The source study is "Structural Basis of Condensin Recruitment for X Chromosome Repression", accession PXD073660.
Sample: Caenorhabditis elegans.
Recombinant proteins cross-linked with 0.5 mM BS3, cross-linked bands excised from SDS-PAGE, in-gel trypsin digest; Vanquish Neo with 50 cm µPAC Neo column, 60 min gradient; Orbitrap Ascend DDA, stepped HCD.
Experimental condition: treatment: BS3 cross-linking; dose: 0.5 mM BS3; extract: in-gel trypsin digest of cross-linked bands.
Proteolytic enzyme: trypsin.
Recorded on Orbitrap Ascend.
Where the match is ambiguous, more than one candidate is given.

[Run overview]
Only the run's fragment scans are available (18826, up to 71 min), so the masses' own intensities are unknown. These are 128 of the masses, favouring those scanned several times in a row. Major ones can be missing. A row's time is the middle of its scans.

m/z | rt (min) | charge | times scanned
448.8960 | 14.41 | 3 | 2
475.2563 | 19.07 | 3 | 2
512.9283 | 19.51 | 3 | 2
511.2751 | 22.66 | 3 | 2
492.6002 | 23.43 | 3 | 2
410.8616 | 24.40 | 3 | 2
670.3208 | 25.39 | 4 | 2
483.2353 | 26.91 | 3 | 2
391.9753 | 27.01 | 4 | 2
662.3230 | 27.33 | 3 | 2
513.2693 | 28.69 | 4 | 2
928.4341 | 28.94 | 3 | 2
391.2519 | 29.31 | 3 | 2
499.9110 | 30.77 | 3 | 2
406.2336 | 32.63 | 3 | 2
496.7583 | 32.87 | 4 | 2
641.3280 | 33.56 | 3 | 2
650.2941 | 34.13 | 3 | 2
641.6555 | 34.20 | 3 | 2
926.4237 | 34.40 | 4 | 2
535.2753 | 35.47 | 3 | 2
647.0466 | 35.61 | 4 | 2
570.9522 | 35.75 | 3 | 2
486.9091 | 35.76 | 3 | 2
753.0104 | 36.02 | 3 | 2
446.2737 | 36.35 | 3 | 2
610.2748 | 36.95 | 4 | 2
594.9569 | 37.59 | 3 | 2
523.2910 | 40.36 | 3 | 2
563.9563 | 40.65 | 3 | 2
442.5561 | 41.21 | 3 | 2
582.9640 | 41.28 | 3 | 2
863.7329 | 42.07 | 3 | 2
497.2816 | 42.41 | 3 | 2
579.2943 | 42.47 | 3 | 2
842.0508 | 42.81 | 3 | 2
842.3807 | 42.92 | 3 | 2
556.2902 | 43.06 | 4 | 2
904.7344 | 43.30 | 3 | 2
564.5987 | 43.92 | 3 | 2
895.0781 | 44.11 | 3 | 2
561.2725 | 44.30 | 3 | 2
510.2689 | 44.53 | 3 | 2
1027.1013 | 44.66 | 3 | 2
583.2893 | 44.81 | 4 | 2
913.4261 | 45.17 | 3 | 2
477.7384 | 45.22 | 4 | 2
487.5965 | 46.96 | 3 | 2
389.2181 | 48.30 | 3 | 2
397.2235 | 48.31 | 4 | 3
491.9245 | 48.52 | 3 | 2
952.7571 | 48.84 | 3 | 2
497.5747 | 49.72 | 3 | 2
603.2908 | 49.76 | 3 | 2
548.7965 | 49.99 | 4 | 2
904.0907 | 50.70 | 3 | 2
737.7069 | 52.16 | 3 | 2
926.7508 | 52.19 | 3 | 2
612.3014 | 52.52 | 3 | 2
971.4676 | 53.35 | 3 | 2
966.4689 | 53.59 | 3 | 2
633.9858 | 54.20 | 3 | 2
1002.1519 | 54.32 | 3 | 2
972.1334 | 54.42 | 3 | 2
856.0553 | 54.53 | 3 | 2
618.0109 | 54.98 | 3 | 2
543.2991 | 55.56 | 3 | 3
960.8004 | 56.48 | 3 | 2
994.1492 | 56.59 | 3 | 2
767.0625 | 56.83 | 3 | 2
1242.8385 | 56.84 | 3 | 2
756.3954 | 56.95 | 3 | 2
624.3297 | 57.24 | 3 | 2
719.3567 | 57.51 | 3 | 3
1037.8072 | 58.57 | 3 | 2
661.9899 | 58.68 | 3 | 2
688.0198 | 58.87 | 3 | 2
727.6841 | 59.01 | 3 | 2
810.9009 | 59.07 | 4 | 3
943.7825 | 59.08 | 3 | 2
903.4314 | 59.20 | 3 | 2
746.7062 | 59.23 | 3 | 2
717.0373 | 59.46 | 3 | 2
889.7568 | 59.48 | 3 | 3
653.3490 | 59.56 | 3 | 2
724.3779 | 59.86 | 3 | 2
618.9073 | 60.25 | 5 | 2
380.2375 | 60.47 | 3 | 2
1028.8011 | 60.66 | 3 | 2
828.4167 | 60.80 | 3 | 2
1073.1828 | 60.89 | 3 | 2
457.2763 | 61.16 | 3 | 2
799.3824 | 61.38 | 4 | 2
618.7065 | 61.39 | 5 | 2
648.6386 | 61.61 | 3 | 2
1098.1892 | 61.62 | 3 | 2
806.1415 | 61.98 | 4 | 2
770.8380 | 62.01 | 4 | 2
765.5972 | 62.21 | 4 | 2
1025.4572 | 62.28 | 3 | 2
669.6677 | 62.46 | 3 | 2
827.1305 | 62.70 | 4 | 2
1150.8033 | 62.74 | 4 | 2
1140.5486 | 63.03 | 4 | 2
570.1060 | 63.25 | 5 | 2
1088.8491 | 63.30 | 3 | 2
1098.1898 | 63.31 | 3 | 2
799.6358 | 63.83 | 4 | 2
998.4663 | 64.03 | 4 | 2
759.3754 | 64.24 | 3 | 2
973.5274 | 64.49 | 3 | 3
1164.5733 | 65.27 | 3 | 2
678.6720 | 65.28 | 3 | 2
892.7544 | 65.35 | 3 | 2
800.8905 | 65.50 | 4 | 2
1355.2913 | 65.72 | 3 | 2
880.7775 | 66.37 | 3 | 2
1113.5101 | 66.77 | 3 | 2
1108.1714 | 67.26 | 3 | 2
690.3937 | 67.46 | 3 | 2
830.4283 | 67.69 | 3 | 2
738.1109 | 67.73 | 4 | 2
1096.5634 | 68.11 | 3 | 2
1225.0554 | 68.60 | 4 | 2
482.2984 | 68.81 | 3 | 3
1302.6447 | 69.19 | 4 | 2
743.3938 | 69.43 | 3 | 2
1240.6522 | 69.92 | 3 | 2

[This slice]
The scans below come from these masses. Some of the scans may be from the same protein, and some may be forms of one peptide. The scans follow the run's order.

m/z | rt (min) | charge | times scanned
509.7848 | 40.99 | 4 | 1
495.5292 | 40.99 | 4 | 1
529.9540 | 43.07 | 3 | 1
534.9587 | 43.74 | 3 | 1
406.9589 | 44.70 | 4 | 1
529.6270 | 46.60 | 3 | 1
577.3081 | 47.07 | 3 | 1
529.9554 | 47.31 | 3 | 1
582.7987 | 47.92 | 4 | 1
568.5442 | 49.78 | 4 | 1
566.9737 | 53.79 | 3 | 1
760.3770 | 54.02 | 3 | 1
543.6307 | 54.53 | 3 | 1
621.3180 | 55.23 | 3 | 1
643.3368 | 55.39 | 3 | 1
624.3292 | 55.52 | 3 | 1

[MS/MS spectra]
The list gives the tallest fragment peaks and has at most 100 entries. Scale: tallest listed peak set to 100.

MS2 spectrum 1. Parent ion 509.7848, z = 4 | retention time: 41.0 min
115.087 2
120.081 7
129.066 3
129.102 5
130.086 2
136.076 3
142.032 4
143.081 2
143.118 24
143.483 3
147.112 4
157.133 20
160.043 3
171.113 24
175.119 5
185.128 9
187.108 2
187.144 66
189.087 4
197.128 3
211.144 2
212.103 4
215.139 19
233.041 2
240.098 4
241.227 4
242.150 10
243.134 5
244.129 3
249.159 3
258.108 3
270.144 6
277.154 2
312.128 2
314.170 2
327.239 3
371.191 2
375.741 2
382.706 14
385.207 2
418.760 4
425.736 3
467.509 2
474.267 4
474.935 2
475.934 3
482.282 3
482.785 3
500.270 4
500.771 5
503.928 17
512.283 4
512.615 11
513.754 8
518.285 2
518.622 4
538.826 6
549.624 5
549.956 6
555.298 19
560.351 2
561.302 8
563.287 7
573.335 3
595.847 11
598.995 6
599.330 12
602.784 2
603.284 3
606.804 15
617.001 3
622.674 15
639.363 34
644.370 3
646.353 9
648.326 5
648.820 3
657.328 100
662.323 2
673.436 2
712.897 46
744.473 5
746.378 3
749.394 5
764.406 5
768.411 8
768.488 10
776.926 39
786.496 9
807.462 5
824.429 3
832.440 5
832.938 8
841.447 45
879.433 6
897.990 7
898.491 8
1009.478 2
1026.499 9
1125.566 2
Best match: VAALEQFSNLRPNKH[Carbamidomethyl]VR 0.35; or VAALEQFSNLRPNK[Carbamidomethyl]HVR 0.35
Protein: Condensin complex subunit capg-1 (capg-1, G5EFJ4), if the peptide is right
Assigned peaks for the first candidate: 712.897 [y11^2+] | 841.447 [y13^2+] | 776.926 [y12^2+] | 639.363 [y10^2+] | 143.118 [a2] | 171.113 [b2] | 622.674 [y15^3+] | 599.330 [y14^3+ iso1] | 595.847 [y9^2+] | 242.150 [b3] | 646.353 [y16^3+] | 832.938 [y13-17^2+] | 768.411 [y12-17^2+] | 561.302 [y13^3+] | 898.491 [y14^2+ iso1] | 120.081 [Imm-F] | 897.990 [y14^2+] | 598.995 [y14^3+] | 538.826 [y8^2+] | 832.440 [y13-18^2+] | 175.119 [y1] | 807.462 [y6] | 482.785 [y7^2+ iso1] | 482.282 [y7^2+] | 385.207 [internal-AALE] | 314.170 [internal-ALE] | 518.285 [y12^3+] | 371.191 [internal-LEQ]

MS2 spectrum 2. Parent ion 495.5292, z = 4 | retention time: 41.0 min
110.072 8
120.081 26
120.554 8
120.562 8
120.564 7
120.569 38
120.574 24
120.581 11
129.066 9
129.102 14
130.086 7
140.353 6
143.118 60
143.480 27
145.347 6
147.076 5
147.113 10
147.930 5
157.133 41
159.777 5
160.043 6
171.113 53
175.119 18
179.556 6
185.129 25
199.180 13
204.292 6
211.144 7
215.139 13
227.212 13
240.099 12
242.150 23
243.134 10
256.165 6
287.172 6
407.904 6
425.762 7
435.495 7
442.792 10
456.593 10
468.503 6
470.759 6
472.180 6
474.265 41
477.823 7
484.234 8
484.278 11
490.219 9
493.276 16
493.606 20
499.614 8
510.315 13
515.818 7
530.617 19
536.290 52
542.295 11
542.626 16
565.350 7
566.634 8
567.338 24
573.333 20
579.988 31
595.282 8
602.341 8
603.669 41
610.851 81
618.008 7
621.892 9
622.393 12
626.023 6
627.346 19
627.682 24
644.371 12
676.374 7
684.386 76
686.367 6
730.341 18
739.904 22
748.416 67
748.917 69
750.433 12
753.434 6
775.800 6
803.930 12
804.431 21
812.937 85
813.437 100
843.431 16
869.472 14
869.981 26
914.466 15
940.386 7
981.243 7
Best match: VAALEQFSNLRPNKHVR 0.99
Protein: Condensin complex subunit capg-1 (capg-1, G5EFJ4)
Assigned peaks: 813.437 [y13^2+ iso1] | 812.937 [y13^2+] | 610.851 [y10^2+] | 684.386 [y11^2+] | 748.917 [y12^2+ iso1] | 748.416 [y12^2+] | 143.118 [a2] | 171.113 [b2] | 603.669 [y15^3+] | 157.133 [internal-AL-28] | 579.988 [y14^3+] | 120.081 [Imm-F] | 869.981 [y14^2+ iso1] | 185.129 [internal-AL] | 627.682 [y16^3+ iso1] | 567.338 [y9^2+] | 242.150 [b3] | 739.904 [y12-17^2+] | 804.431 [y13-17^2+] | 627.346 [y16^3+] | 175.119 [y1] | 542.626 [y13^3+ iso1] | 869.472 [y14^2+] | 215.139 [internal-LE-28] | 510.315 [y8^2+] | 803.930 [y13-18^2+] | 750.433 [y6] | 542.295 [y13^3+] | 484.278 [b5] | 243.134 [internal-LE] | 456.593 [y11^3+] | 110.072 [Imm-H] | 470.759 [y16^4+] | 256.165 [internal-AAL]
Apparently also in the isolation window: KLM[Oxidation]DPELAVDALR (3+, m/z 496.27): 474.265 [y4] | 573.333 [y5] | 644.371 [y6] | 730.341 [b6] | 843.431 [b7] | 914.466 [b8]

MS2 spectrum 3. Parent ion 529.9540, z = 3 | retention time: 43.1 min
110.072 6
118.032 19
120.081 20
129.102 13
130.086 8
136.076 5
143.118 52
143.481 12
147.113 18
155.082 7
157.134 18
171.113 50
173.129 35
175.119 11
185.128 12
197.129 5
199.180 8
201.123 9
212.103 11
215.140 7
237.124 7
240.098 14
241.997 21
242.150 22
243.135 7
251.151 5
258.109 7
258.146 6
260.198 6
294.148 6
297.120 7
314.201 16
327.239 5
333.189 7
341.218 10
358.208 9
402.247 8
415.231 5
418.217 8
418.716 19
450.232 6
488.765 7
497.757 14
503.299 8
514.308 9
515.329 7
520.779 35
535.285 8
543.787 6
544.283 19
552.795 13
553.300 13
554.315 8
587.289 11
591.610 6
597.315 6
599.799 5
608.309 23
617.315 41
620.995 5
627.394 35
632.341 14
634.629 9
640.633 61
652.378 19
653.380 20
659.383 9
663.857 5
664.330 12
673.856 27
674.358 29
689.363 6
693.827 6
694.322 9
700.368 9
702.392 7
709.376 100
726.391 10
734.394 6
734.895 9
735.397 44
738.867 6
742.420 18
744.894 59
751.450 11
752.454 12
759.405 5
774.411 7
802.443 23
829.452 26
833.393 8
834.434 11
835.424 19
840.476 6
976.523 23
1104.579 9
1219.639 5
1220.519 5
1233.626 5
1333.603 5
Compared with scan 2, the neutral mass is about 391.25 Da lighter. The peaks in common include that scan's b2 and b3. Shifted by that mass, divided by the ion's charge: scan 2's y10^2+ to 415.231 (y7^2+ here), y11^2+ to 488.765 (y8^2+ here), y12^2+ to 552.795 (y9^2+ here), y13^2+ to 617.315 (y10^2+ here), y14^2+ to 673.856 (y11^2+ here).
Best match: VAALEQFSN[Deamidated]LRPNK 0.99
Protein: Condensin complex subunit capg-1 (capg-1, G5EFJ4)
Assigned peaks: 709.376 [y12^2+] | 744.894 [y13^2+] | 143.118 [a2] | 171.113 [b2] | 617.315 [y10^2+] | 627.394 [y5] | 674.358 [y11^2+ iso1] | 673.856 [y11^2+] | 829.452 [y7] | 608.309 [y10-18^2+] | 976.523 [y8] | 242.150 [b3] | 120.081 [Imm-F] | 544.283 [y9-17^2+] | 157.134 [internal-AL-28] | 742.420 [y6] | 147.113 [y1] | 314.201 [y5^2+] | 240.098 [internal-EQ-18] | 129.102 [y1-18] | 553.300 [y9^2+ iso1] | 552.795 [y9^2+] | 185.128 [internal-AL] | 212.103 [internal-PN] | 700.368 [y12-18^2+] | 1104.579 [y9] | 514.308 [y4] | 358.208 [y3] | 130.086 [y1-17] | 243.135 [internal-LE] | 488.765 [y8^2+] | 215.140 [internal-LE-28] | 258.109 [internal-EQ] | 543.787 [y9-18^2+] | 759.405 [b7] | 1233.626 [y10] | 415.231 [y7^2+]

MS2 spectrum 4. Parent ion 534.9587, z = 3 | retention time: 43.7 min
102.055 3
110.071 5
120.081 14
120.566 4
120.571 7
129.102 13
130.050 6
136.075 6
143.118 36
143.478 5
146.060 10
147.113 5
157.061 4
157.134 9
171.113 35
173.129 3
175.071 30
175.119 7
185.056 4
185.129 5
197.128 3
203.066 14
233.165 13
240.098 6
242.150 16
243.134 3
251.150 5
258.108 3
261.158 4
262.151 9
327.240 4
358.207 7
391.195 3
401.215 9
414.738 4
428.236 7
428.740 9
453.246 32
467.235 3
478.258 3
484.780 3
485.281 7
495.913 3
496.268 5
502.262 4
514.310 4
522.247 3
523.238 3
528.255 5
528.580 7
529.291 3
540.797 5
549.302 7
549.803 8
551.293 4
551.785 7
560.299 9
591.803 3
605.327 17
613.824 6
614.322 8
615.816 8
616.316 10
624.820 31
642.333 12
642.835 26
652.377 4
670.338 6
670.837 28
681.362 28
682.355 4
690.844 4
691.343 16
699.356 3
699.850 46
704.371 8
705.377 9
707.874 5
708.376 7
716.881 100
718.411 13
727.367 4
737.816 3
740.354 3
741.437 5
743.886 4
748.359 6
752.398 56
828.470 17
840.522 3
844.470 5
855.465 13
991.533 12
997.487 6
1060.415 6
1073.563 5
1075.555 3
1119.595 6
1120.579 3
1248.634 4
Best match: none found

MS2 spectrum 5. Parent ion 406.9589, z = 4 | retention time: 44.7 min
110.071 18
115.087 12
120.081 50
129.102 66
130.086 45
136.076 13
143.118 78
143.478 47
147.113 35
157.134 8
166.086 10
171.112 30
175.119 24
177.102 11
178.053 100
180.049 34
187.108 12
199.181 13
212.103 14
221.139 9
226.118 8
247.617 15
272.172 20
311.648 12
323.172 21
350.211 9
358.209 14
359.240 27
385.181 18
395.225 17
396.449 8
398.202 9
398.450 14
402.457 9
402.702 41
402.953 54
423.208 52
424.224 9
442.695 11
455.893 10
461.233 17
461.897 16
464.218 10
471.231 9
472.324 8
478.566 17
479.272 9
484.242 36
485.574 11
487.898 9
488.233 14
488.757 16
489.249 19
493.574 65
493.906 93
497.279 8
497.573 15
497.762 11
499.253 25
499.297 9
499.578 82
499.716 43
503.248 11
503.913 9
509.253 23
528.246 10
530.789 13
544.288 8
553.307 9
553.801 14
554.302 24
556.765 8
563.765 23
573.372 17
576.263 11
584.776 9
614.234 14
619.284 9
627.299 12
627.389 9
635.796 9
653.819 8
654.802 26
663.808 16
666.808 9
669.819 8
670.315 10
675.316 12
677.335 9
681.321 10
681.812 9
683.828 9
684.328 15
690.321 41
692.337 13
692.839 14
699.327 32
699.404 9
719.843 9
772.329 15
Against scan 3, the neutral mass is about 36.97 Da heavier. Shared peaks include scan 3's b2, y1, y3 and y5. Shifted by that mass, divided by the ion's charge: scan 3's y10^2+ to 635.796, y11^2+ to 692.337.
Best match: VAALEQFSNLRPNK with a calcium ion in place of two protons (+37.947 Da); the site is not settled 0.70
Protein: Condensin complex subunit capg-1 (capg-1, G5EFJ4), if the peptide is right
Assigned peaks: 143.118 [a2] | 129.102 [y1-18] | 402.953 [prec-17^4+ iso1] | 120.081 [Imm-F] | 130.086 [y1-17] | 402.702 [prec-17^4+] | 147.113 [y1] | 171.112 [b2] | 509.253 [y13^3+] | 461.897 [y11^3+] | 684.328 [y11-17^2+ iso1] | 692.839 [y11^2+ iso1] | 358.209 [y3] | 692.337 [y11^2+] | 485.574 [y12^3+] | 683.828 [y11-17^2+] | 402.457 [prec-18^4+] | 635.796 [y10^2+] | 627.389 [y5] | 497.279 [y4-17]

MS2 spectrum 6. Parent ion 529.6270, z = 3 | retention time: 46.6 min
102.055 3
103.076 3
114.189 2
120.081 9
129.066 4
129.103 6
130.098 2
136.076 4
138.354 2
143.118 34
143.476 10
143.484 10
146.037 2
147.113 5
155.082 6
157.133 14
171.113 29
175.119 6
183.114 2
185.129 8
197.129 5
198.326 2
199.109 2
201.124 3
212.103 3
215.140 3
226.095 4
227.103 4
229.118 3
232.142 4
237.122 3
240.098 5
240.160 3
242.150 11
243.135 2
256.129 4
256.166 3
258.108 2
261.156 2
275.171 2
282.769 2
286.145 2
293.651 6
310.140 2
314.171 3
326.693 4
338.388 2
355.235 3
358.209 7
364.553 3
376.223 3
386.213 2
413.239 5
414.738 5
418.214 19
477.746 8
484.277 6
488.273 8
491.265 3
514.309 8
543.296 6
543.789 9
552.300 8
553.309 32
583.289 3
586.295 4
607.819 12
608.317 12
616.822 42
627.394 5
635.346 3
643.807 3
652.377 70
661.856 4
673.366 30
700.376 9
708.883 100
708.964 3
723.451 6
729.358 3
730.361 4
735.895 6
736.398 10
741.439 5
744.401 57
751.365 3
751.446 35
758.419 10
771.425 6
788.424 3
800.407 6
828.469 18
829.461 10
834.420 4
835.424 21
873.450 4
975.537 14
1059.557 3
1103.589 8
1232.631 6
Against scan 3, this peptide measures about 0.98 Da lighter. Shared peaks include scan 3's b2, b3, y1, y3, y4 and y5. Moved by the same mass, divided by the ion's charge: scan 3's y6 to 741.439, y7 to 828.469, y7^2+ to 414.738, y8 to 975.537, y8^2+ to 488.273.
Best match: VAALEQFSNLRPNK 0.99
Protein: Condensin complex subunit capg-1 (capg-1, G5EFJ4)
Assigned peaks: 708.883 [y12^2+] | 744.401 [y13^2+] | 616.822 [y10^2+] | 143.118 [a2] | 673.366 [y11^2+] | 171.113 [b2] | 828.469 [y7] | 157.133 [internal-AL-28] | 975.537 [y8] | 608.317 [y10-18^2+ iso1] | 607.819 [y10-18^2+] | 242.150 [b3] | 736.398 [y13-17^2+ iso1] | 120.081 [Imm-F] | 700.376 [y12-17^2+] | 543.789 [y9-17^2+] | 514.309 [y4] | 1103.589 [y9] | 185.129 [internal-AL] | 552.300 [y9^2+] | 488.273 [y8^2+] | 358.209 [y3] | 735.895 [y13-17^2+] | 543.296 [y9-18^2+] | 1232.631 [y10] | 484.277 [b5] | 129.103 [y1-18] | 627.394 [y5] | 741.439 [y6] | 240.098 [internal-EQ-18] | 147.113 [y1] | 414.738 [y7^2+] | 355.235 [b4] | 314.171 [internal-ALE] | 256.166 [internal-AAL] | 212.103 [internal-PN] | 215.140 [internal-LE-28] | 102.055 [Imm-E] | 243.135 [internal-LE] | 258.108 [internal-EQ] | 261.156 [y2]

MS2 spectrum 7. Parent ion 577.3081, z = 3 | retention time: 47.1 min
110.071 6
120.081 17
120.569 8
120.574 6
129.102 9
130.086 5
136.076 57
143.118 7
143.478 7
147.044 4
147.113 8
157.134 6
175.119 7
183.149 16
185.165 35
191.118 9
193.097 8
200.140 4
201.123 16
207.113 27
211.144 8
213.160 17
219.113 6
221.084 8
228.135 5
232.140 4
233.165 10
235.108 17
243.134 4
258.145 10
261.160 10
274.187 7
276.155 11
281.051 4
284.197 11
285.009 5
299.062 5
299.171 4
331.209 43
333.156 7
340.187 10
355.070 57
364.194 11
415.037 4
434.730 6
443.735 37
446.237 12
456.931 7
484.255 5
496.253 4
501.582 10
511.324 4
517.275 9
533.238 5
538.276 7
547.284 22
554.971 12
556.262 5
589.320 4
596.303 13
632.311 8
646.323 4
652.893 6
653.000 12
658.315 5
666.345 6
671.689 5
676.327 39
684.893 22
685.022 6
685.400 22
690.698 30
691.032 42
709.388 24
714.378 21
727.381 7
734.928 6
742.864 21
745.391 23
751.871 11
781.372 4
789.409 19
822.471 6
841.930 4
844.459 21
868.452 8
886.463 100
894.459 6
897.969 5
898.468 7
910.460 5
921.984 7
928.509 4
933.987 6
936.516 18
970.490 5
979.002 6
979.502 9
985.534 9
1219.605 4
Best match: LVAVQSM[Oxidation]VPLETD[Carbamidomethyl]VR 0.60
Protein: Condensin complex subunit capg-1 (capg-1, G5EFJ4), if the peptide is right
Assigned peaks: 886.463 [y7] | 676.327 [y5] | 443.735 [y7^2+] | 185.165 [a2] | 745.391 [b7] | 547.284 [y4] | 844.459 [b8] | 789.409 [y6] | 213.160 [b2] | 446.237 [y3] | 284.197 [b3] | 340.187 [internal-PLE] | 985.534 [y8] | 868.452 [y7-18] | 175.119 [y1] | 274.187 [y2] | 727.381 [b7-18] | 434.730 [y7-18^2+] | 658.315 [y5-18] | 299.171 [internal-AVQ] | 1219.605 [y10] | 511.324 [b5]

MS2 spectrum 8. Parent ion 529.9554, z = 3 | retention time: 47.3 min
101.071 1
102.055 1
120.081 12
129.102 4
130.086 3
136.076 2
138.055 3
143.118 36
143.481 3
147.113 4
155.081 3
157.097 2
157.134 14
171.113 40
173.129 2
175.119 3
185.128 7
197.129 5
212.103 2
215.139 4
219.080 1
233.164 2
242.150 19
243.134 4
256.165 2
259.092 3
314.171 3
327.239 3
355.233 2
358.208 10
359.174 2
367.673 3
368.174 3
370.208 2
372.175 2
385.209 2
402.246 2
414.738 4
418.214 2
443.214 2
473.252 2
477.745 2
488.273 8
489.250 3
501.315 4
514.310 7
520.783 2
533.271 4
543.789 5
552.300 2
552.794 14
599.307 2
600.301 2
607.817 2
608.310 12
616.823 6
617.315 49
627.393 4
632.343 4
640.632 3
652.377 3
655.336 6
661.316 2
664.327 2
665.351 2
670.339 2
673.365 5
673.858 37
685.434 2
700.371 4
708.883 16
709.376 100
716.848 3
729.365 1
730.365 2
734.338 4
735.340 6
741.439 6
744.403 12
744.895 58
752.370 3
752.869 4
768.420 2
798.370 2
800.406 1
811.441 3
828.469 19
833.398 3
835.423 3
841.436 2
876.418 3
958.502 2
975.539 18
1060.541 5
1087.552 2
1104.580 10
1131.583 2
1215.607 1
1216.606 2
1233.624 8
The same precursor as scan 3, but 4 min later. A modification may sit on another residue here, which would move the fragments between the two sites. Shared peaks include that scan's y5, y9, y9^2+, y10, y10^2+, y11^2+, y12^2+ and y13^2+.
Best match: VAALEQ[Deamidated]FSNLRPNK 0.99
Protein: Condensin complex subunit capg-1 (capg-1, G5EFJ4)
Assigned peaks: 709.376 [y12^2+] | 744.895 [y13^2+] | 617.315 [y10^2+] | 171.113 [b2] | 673.858 [y11^2+] | 143.118 [a2] | 828.469 [y7] | 242.150 [b3] | 975.539 [y8] | 157.134 [internal-AL-28] | 552.794 [y9^2+] | 120.081 [Imm-F] | 608.310 [y10-18^2+] | 358.208 [y3] | 1104.580 [y9] | 488.273 [y8^2+] | 1233.624 [y10] | 185.128 [internal-AL] | 514.310 [y4] | 741.439 [y6] | 543.789 [y9-18^2+] | 243.134 [internal-LE] | 700.371 [y12-18^2+] | 147.113 [y1] | 215.139 [internal-LE-28] | 627.393 [y5] | 129.102 [y1-18] | 414.738 [y7^2+] | 259.092 [internal-EQ[Deamidated]] | 130.086 [y1-17] | 327.239 [a4] | 314.171 [internal-ALE] | 811.441 [y7-17] | 256.165 [internal-AAL] | 443.214 [internal-ALEQ[Deamidated]] | 958.502 [y8-17] | 385.209 [internal-AALE] | 1216.606 [y10-17] | 473.252 [y12^3+] | 355.233 [b4] | 1087.552 [y9-17] | 372.175 [internal-LEQ[Deamidated]] | 212.103 [internal-PN] | 102.055 [Imm-E] | 1215.607 [y10-18]

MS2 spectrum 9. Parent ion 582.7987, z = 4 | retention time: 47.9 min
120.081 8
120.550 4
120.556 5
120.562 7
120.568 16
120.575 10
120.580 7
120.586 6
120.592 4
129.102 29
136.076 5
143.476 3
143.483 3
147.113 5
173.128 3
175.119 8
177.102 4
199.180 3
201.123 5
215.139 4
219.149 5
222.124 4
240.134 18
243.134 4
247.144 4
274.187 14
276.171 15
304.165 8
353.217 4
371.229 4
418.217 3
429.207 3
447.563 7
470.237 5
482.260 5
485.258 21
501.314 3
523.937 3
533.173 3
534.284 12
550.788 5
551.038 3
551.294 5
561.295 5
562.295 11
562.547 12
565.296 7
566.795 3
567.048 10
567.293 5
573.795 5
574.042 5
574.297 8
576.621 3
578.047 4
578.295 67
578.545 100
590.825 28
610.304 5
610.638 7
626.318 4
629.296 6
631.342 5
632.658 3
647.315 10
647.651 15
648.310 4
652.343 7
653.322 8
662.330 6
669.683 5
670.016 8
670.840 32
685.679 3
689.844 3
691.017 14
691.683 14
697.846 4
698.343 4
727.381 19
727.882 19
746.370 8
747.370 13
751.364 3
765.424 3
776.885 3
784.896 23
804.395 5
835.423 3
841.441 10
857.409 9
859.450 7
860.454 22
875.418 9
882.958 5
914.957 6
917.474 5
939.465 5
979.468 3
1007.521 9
Best match: EKIEM[Oxidation]LDLC[Carbamidomethyl]LKDH[Carbamidomethyl]EVNIR 0.40; or EKIEM[Oxidation]LDLC[Carbamidomethyl]LKDHE[Carbamidomethyl]VNIR 0.15; or EKIEM[Oxidation]LDLC[Carbamidomethyl]LKD[Carbamidomethyl]HEVNIR 0.15
Protein: Condensin complex subunit capg-1 (capg-1, G5EFJ4), if the peptide is right
Assigned peaks for the first candidate: 578.545 [prec-17^4+] | 578.295 [prec-18^4+] | 670.840 [y10^2+] | 590.825 [y9^2+] | 784.896 [y12^2+] | 485.258 [y11^3+] | 727.882 [y11^2+ iso1] | 727.381 [y11^2+] | 240.134 [b2-18] | 691.017 [y16^3+] | 534.284 [y8^2+] | 841.441 [y13^2+] | 857.409 [b7-18] | 875.418 [b7] | 175.119 [y1] | 653.322 [y15^3+] | 610.638 [y14^3+ iso1] | 447.563 [y10^3+] | 662.330 [y10-17^2+] | 629.296 [b5-18] | 914.957 [y14^2+] | 610.304 [y14^3+] | 561.295 [y13^3+] | 470.237 [y7^2+] | 551.294 [internal-LKDH[Carbamidomethyl]] | 939.465 [y7] | 882.958 [y14-64^2+] | 482.260 [b4-18] | 371.229 [b3] | 243.134 [internal-IE] | 215.139 [internal-IE-28] | 353.217 [b3-18] | 501.314 [y4] | 429.207 [b7-18^2+] | 566.795 [prec-64^4+]

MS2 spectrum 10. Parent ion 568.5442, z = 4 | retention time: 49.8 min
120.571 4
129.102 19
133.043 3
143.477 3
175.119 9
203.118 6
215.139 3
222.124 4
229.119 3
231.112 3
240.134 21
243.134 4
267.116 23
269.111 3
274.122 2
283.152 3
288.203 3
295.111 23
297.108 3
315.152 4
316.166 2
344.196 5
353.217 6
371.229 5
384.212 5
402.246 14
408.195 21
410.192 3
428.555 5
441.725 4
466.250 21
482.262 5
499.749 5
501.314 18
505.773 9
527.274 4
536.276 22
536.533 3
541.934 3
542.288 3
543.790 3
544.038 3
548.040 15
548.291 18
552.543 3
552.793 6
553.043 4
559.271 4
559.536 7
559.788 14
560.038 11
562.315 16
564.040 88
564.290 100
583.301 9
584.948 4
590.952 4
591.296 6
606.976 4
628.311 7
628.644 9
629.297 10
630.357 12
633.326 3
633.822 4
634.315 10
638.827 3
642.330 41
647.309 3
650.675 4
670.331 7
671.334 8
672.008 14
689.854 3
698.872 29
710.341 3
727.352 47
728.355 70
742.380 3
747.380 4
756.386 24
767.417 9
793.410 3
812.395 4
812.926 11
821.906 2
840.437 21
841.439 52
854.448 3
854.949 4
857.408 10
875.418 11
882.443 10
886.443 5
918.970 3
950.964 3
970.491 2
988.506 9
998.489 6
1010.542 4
Best match: EKIEM[Oxidation]LDLC[Carbamidomethyl]LKDHEVNIR 0.99
Protein: Condensin complex subunit capg-1 (capg-1, G5EFJ4)
Assigned peaks: 564.290 [prec-17^4+] | 564.040 [prec-18^4+] | 642.330 [y10^2+] | 698.872 [y11^2+] | 756.386 [y12^2+] | 240.134 [b2-18] | 466.250 [y11^3+] | 501.314 [y4] | 562.315 [y9^2+] | 402.246 [y3] | 672.008 [y16^3+] | 630.357 [y5] | 875.418 [b7] | 812.926 [y13^2+] | 882.443 [y7] | 857.408 [b7-18] | 629.297 [b5-18] | 634.315 [y15^3+] | 505.773 [y8^2+] | 988.506 [b8] | 175.119 [y1] | 767.417 [y6] | 591.296 [y14^3+] | 353.217 [b3-18] | 552.793 [prec-64^4+ iso1] | 384.212 [y6^2+] | 428.555 [y10^3+] | 482.262 [b4-18] | 886.443 [y14^2+] | 371.229 [b3] | 854.949 [y14-64^2+ iso1] | 315.152 [b5-18^2+] | 747.380 [y12-18^2+] | 633.822 [y10-17^2+] | 553.043 [prec-64^4+ iso2] | 812.395 [b13-18^2+] | 590.952 [b14^3+] | 120.571 [b2-18^2+] | 441.725 [y7^2+] | 1010.542 [y8] | 243.134 [internal-IE] | 133.043 [Imm-C(cam)] | 215.139 [internal-IE-28] | 742.380 [b6-18] | 542.288 [y13^3+] | 552.543 [prec-64^4+] | 854.448 [y14-64^2+] | 950.964 [y15^2+] | 229.119 [internal-LD] | 647.309 [b5] | 288.203 [y2] | 918.970 [y15-64^2+] | 633.326 [y10-18^2+] | 274.122 [internal-LC[Carbamidomethyl]] | 970.491 [b8-18]

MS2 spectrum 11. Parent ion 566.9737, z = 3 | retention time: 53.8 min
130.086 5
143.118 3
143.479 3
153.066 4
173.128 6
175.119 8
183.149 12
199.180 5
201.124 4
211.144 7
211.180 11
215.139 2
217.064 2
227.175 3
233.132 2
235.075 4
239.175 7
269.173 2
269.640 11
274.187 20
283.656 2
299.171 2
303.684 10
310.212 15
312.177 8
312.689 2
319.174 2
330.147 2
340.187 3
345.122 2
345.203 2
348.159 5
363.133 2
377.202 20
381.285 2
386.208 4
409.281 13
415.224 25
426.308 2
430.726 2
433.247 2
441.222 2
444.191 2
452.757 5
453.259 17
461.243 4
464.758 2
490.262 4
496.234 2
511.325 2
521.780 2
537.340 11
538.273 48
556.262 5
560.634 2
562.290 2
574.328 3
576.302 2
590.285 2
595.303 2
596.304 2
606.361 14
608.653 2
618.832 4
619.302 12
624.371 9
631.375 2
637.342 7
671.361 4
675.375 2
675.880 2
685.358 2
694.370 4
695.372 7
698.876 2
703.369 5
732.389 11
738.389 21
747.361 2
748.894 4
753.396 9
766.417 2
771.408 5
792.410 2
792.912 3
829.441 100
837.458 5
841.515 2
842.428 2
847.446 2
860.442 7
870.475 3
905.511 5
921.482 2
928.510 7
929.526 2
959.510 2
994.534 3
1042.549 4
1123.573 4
Best match: [Delta:H(2)C(2)]-LVAVQSM[Oxidation]VPLETDVR 0.85
Protein: Condensin complex subunit capg-1 (capg-1, G5EFJ4)
Assigned peaks: 829.441 [y7] | 538.273 [y9^2+] | 415.224 [y7^2+] | 274.187 [y2] | 310.212 [b3] | 606.361 [b6-18] | 409.281 [b4] | 619.302 [y5] | 183.149 [internal-PL-28] | 211.180 [a2] | 732.389 [y6] | 537.340 [b5] | 624.371 [b6] | 753.396 [b7-18] | 175.119 [y1] | 239.175 [b2] | 211.144 [internal-PL] | 928.510 [y8] | 556.262 [internal-PLETD] | 771.408 [b7] | 490.262 [y4] | 235.075 [internal-SM[Oxidation]] | 340.187 [internal-PLE] | 870.475 [b8] | 381.285 [a4] | 217.064 [internal-SM[Oxidation]-18] | 345.122 [internal-QSM[Oxidation]-18] | 299.171 [internal-AVQ] | 464.758 [y8^2+] | 363.133 [internal-QSM[Oxidation]]

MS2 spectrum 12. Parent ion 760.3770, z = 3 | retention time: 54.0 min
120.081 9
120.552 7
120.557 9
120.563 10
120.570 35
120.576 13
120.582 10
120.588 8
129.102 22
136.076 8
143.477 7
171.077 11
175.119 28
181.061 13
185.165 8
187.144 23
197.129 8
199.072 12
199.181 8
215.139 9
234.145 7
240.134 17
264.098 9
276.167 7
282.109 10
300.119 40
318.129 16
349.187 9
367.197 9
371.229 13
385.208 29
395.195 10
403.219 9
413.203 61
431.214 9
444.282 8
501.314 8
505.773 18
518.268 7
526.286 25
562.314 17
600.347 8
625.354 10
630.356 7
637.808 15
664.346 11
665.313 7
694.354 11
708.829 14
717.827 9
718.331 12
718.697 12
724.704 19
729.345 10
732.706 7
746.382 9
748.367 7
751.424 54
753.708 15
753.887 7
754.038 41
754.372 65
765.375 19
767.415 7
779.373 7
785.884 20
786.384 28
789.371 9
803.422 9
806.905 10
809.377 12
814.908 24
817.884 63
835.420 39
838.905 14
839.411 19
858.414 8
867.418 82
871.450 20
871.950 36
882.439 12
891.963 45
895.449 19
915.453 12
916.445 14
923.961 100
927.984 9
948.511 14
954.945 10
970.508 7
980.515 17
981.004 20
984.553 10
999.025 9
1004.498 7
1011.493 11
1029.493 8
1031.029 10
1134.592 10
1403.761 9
Best match: EKIEMLDLC[Carbamidomethyl]LKDHEVNIR and an aluminium ion in place of three protons (+23.958 Da), position not fixed by the fragments 0.40
Protein: Condensin complex subunit capg-1 (capg-1, G5EFJ4), if the peptide is right
Assigned peaks: 754.372 [prec-18^3+] | 120.570 [b2-18^2+] | 175.119 [y1] | 505.773 [y8^2+] | 240.134 [b2-18] | 562.314 [y9^2+] | 371.229 [b3] | 882.439 [y7] | 1011.493 [y16^2+] | 954.945 [y15^2+] | 501.314 [y4] | 630.356 [y5] | 767.415 [y6]

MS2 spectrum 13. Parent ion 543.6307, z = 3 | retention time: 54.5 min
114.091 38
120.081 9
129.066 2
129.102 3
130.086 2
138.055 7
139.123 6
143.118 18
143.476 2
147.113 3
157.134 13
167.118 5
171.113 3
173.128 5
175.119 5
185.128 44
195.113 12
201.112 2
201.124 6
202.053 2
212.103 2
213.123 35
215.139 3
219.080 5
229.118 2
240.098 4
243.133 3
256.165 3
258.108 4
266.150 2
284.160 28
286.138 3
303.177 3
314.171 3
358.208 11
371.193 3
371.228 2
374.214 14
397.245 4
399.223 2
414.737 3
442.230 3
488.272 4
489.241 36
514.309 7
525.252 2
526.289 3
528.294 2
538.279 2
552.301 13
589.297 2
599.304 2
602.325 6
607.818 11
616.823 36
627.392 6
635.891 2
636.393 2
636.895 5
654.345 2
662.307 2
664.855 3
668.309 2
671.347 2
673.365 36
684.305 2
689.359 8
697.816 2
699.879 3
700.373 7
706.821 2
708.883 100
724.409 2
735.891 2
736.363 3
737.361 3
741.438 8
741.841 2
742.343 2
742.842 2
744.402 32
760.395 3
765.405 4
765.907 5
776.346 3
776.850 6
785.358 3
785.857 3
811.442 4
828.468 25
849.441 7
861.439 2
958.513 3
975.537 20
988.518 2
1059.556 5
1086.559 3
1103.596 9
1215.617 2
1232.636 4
Relative to scan 6, this peptide measures about 42.01 Da heavier. Recurring here: that scan's y8^2+, y9, y9^2+, y10, y10^2+, y11^2+, y12^2+ and y13^2+. Moved by the same mass: that scan's b2 to 213.123, b3 to 284.160, b4 to 397.245, b5 to 526.289.
Best match: [Acetyl]-VAALEQFSNLRPNK 0.80
Protein: Condensin complex subunit capg-1 (capg-1, G5EFJ4), if the peptide is right
Assigned peaks: 708.883 [y12^2+] | 185.128 [a2] | 114.091 [a1] | 673.365 [y11^2+] | 616.823 [y10^2+] | 213.123 [b2] | 744.402 [y13^2+] | 284.160 [b3] | 828.468 [y7] | 975.537 [y8] | 552.301 [y9^2+] | 195.113 [b2-18] | 607.818 [y10-18^2+] | 358.208 [y3] | 120.081 [Imm-F] | 1103.596 [y9] | 741.438 [y6] | 700.373 [y12-17^2+] | 514.309 [y4] | 627.392 [y5] | 488.272 [y8^2+] | 1232.636 [y10] | 397.245 [b4] | 240.098 [internal-EQ-18] | 811.442 [y7-17] | 258.108 [internal-EQ] | 147.113 [y1] | 243.133 [internal-LE] | 526.289 [b5] | 958.513 [y8-17] | 664.855 [y11-17^2+] | 129.102 [y1-18] | 1086.559 [y9-17] | 215.139 [internal-LE-28] | 442.230 [internal-ALEQ] | 371.193 [internal-LEQ] | 699.879 [y12-18^2+] | 314.171 [internal-ALE] | 256.165 [a3] | 414.737 [y7^2+] | 266.150 [b3-18] | 212.103 [internal-PN] | 130.086 [y1-17] | 654.345 [b6] | 735.891 [y13-17^2+] | 1215.617 [y10-17] | 724.409 [y6-17]

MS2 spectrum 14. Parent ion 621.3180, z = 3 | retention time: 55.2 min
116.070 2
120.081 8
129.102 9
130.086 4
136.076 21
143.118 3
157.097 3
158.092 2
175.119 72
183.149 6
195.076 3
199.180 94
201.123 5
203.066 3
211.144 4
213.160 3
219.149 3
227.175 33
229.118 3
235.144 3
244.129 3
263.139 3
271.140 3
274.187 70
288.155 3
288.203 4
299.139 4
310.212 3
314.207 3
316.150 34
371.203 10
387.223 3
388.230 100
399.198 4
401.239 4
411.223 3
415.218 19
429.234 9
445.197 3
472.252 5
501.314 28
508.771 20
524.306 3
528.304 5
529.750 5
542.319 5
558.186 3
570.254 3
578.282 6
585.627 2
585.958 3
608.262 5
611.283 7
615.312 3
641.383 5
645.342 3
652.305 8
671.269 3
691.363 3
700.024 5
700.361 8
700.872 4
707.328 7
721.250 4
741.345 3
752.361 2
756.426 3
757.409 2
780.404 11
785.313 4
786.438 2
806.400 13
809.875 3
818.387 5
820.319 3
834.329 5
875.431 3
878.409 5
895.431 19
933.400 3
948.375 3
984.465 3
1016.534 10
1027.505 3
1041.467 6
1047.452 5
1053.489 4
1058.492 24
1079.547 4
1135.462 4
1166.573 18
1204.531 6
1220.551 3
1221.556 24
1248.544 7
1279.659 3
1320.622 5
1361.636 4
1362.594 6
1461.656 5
Best match: LLSDIVYYDKC[Trioxidation]LNVR 0.90
Protein: Condensin complex subunit capg-1 (capg-1, G5EFJ4)
Assigned peaks: 388.230 [y3] | 199.180 [a2] | 175.119 [y1] | 274.187 [y2] | 316.150 [internal-LSD] | 227.175 [b2] | 501.314 [y4] | 1221.556 [y9] | 1058.492 [y8] | 136.076 [Imm-Y] | 895.431 [y7] | 415.218 [internal-SDIV] | 780.404 [y6] | 371.203 [y3-17] | 429.234 [b4] | 652.305 [y5] | 611.283 [y9^2+] | 1204.531 [y9-17] | 1041.467 [y8-17] | 818.387 [y13^2+] | 529.750 [y8^2+] | 1320.622 [y10] | 641.383 [b6] | 542.319 [b5] | 201.123 [internal-LS] | 878.409 [y7-17] | 401.239 [a4] | 1361.636 [b11] | 263.139 [internal-VY] | 809.875 [y13-17^2+] | 615.312 [prec-18^3+] | 229.118 [internal-DI] | 203.066 [internal-SD] | 558.186 [internal-YDKC[Trioxidation]] | 314.207 [b3] | 524.306 [b5-18] | 244.129 [internal-DK] | 213.160 [internal-IV] | 570.254 [internal-YYDK] | 235.144 [internal-VY-28] | 411.223 [b4-18] | 158.092 [y1-17] | 786.438 [b7-18]

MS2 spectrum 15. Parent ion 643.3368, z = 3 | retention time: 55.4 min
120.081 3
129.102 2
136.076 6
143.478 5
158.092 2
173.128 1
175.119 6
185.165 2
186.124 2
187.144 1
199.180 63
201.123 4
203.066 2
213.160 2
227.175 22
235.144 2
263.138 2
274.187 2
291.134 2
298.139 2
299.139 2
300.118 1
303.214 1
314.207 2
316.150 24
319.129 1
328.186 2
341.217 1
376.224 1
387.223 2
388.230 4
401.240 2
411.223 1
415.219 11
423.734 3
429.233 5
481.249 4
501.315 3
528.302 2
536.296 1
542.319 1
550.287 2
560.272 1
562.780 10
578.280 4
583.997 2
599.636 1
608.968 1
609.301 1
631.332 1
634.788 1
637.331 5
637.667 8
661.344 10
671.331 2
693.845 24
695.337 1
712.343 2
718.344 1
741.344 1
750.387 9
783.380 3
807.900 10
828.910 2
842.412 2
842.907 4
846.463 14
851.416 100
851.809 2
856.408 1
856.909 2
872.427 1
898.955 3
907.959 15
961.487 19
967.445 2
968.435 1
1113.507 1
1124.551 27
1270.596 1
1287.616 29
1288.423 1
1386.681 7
Relative to scan 14, this peptide measures about 66.06 Da heavier. Recurring here: that scan's b2, b3, b4, b5, y1, y2, y3 and y4. Shifted by that mass, divided by the ion's charge: scan 14's y6 to 846.463, y7 to 961.487, y8 to 1124.551, y8^2+ to 562.780, y9 to 1287.616.
Best match: LLSDIVYYDK[Carbamidomethyl]C[Carbamidomethyl]LNVR 0.90
Protein: Condensin complex subunit capg-1 (capg-1, G5EFJ4)
Assigned peaks: 851.416 [y13^2+] | 199.180 [a2] | 1287.616 [y9] | 1124.551 [y8] | 693.845 [y10^2+] | 316.150 [internal-LSD] | 227.175 [b2] | 961.487 [y7] | 907.959 [y14^2+] | 846.463 [y6] | 415.219 [y6-17^2+] | 661.344 [y5] | 562.780 [y8^2+] | 807.900 [y12^2+] | 750.387 [y11^2+] | 637.667 [prec-17^3+] | 1386.681 [y10] | 136.076 [Imm-Y] | 175.119 [y1] | 637.331 [prec-18^3+] | 429.233 [b4] | 481.249 [y7^2+] | 388.230 [y3] | 201.123 [internal-LS] | 842.907 [y13-17^2+] | 501.315 [y4] | 423.734 [y6^2+] | 898.955 [y14-18^2+] | 328.186 [internal-DIV] | 213.160 [internal-IV] | 185.165 [internal-IV-28] | 298.139 [internal-LSD-18] | 274.187 [y2] | 235.144 [internal-VY-28] | 263.138 [internal-VY] | 401.240 [a4] | 314.207 [b3] | 203.066 [internal-SD] | 842.412 [y13-18^2+] | 158.092 [y1-17] | 542.319 [b5] | 173.128 [internal-LS-28] | 1270.596 [y9-17] | 376.224 [internal-IVY] | 411.223 [b4-18]

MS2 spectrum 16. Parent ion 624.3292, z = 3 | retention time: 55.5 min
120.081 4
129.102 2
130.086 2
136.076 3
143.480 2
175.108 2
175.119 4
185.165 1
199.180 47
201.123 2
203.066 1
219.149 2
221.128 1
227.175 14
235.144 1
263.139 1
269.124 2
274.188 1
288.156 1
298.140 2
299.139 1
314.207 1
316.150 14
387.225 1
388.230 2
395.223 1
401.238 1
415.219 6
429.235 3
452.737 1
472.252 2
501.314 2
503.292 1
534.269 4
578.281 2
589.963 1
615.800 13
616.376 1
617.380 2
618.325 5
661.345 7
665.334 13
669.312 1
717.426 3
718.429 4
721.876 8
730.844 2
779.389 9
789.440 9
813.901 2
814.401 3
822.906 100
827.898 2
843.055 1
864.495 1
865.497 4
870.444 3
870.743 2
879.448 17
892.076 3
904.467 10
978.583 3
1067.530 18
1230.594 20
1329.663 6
Relative to scan 15, this peptide measures about 57.02 Da lighter. The peaks in common include scan 15's b2, b3, b4, y1, y2, y3, y4 and y5. Moved by the same mass, divided by the ion's charge: that scan's y6 to 789.440, y6^2+ to 395.223, y7 to 904.467, y7^2+ to 452.737, y8 to 1067.530.
Best match: LLSDIVYYDKC[Carbamidomethyl]LNVR 0.99
Protein: Condensin complex subunit capg-1 (capg-1, G5EFJ4)
Assigned peaks: 822.906 [y13^2+] | 199.180 [a2] | 1230.594 [y9] | 1067.530 [y8] | 879.448 [y14^2+] | 227.175 [b2] | 316.150 [internal-LSD] | 665.334 [y10^2+] | 615.800 [y9^2+] | 904.467 [y7] | 789.440 [y6] | 779.389 [y12^2+] | 721.876 [y11^2+] | 661.345 [y5] | 415.219 [internal-SDIV] | 1329.663 [y10] | 618.325 [prec-18^3+] | 175.119 [y1] | 534.269 [y8^2+] | 136.076 [Imm-Y] | 814.401 [y13-18^2+ iso1] | 870.444 [y14-18^2+] | 429.235 [b4] | 388.230 [y3] | 201.123 [internal-LS] | 501.314 [y4] | 813.901 [y13-18^2+] | 298.140 [internal-LSD-18] | 263.139 [internal-VY] | 235.144 [internal-VY-28] | 452.737 [y7^2+] | 203.066 [internal-SD] | 395.223 [y6^2+] | 274.188 [y2] | 314.207 [b3] | 401.238 [a4]

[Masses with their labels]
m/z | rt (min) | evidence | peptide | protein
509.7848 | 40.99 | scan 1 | VAALEQFSNLRPNKH[Carbamidomethyl]VR (only a guess) | capg-1, if the peptide is right
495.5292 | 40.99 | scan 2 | VAALEQFSNLRPNKHVR | capg-1
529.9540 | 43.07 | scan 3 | VAALEQFSN[Deamidated]LRPNK | capg-1
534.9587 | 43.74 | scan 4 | unlabelled | -
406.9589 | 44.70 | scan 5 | VAALEQFSNLRPNK with a calcium ion in place of two protons (+37.947 Da); the site is not settled (uncertain) | capg-1, if the peptide is right
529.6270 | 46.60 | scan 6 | VAALEQFSNLRPNK | capg-1
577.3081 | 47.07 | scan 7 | LVAVQSM[Oxidation]VPLETD[Carbamidomethyl]VR (uncertain) | capg-1, if the peptide is right
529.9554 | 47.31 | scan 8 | VAALEQ[Deamidated]FSNLRPNK | capg-1
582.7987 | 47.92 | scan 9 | EKIEM[Oxidation]LDLC[Carbamidomethyl]LKDH[Carbamidomethyl]EVNIR (only a guess) | capg-1, if the peptide is right
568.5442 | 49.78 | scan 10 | EKIEM[Oxidation]LDLC[Carbamidomethyl]LKDHEVNIR | capg-1
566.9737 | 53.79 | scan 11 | [Delta:H(2)C(2)]-LVAVQSM[Oxidation]VPLETDVR | capg-1
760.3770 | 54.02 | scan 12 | EKIEMLDLC[Carbamidomethyl]LKDHEVNIR, carrying an aluminium ion in place of three protons (+23.958 Da) at an undetermined site (only a guess) | capg-1, if the peptide is right
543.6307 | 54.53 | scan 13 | [Acetyl]-VAALEQFSNLRPNK (uncertain) | capg-1, if the peptide is right
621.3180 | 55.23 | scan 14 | LLSDIVYYDKC[Trioxidation]LNVR | capg-1
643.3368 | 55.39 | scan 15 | LLSDIVYYDK[Carbamidomethyl]C[Carbamidomethyl]LNVR | capg-1
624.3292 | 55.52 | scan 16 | LLSDIVYYDKC[Carbamidomethyl]LNVR | capg-1

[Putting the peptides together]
- Scans 2, 3, 6, 8, 10, 11, 14, 15 and 16: 5 peptides of Condensin complex subunit capg-1 (capg-1, G5EFJ4). These scans cover residues 292-356 of its 1153 residues. Scans 1, 5, 7, 9, 12 and 13 may belong here too.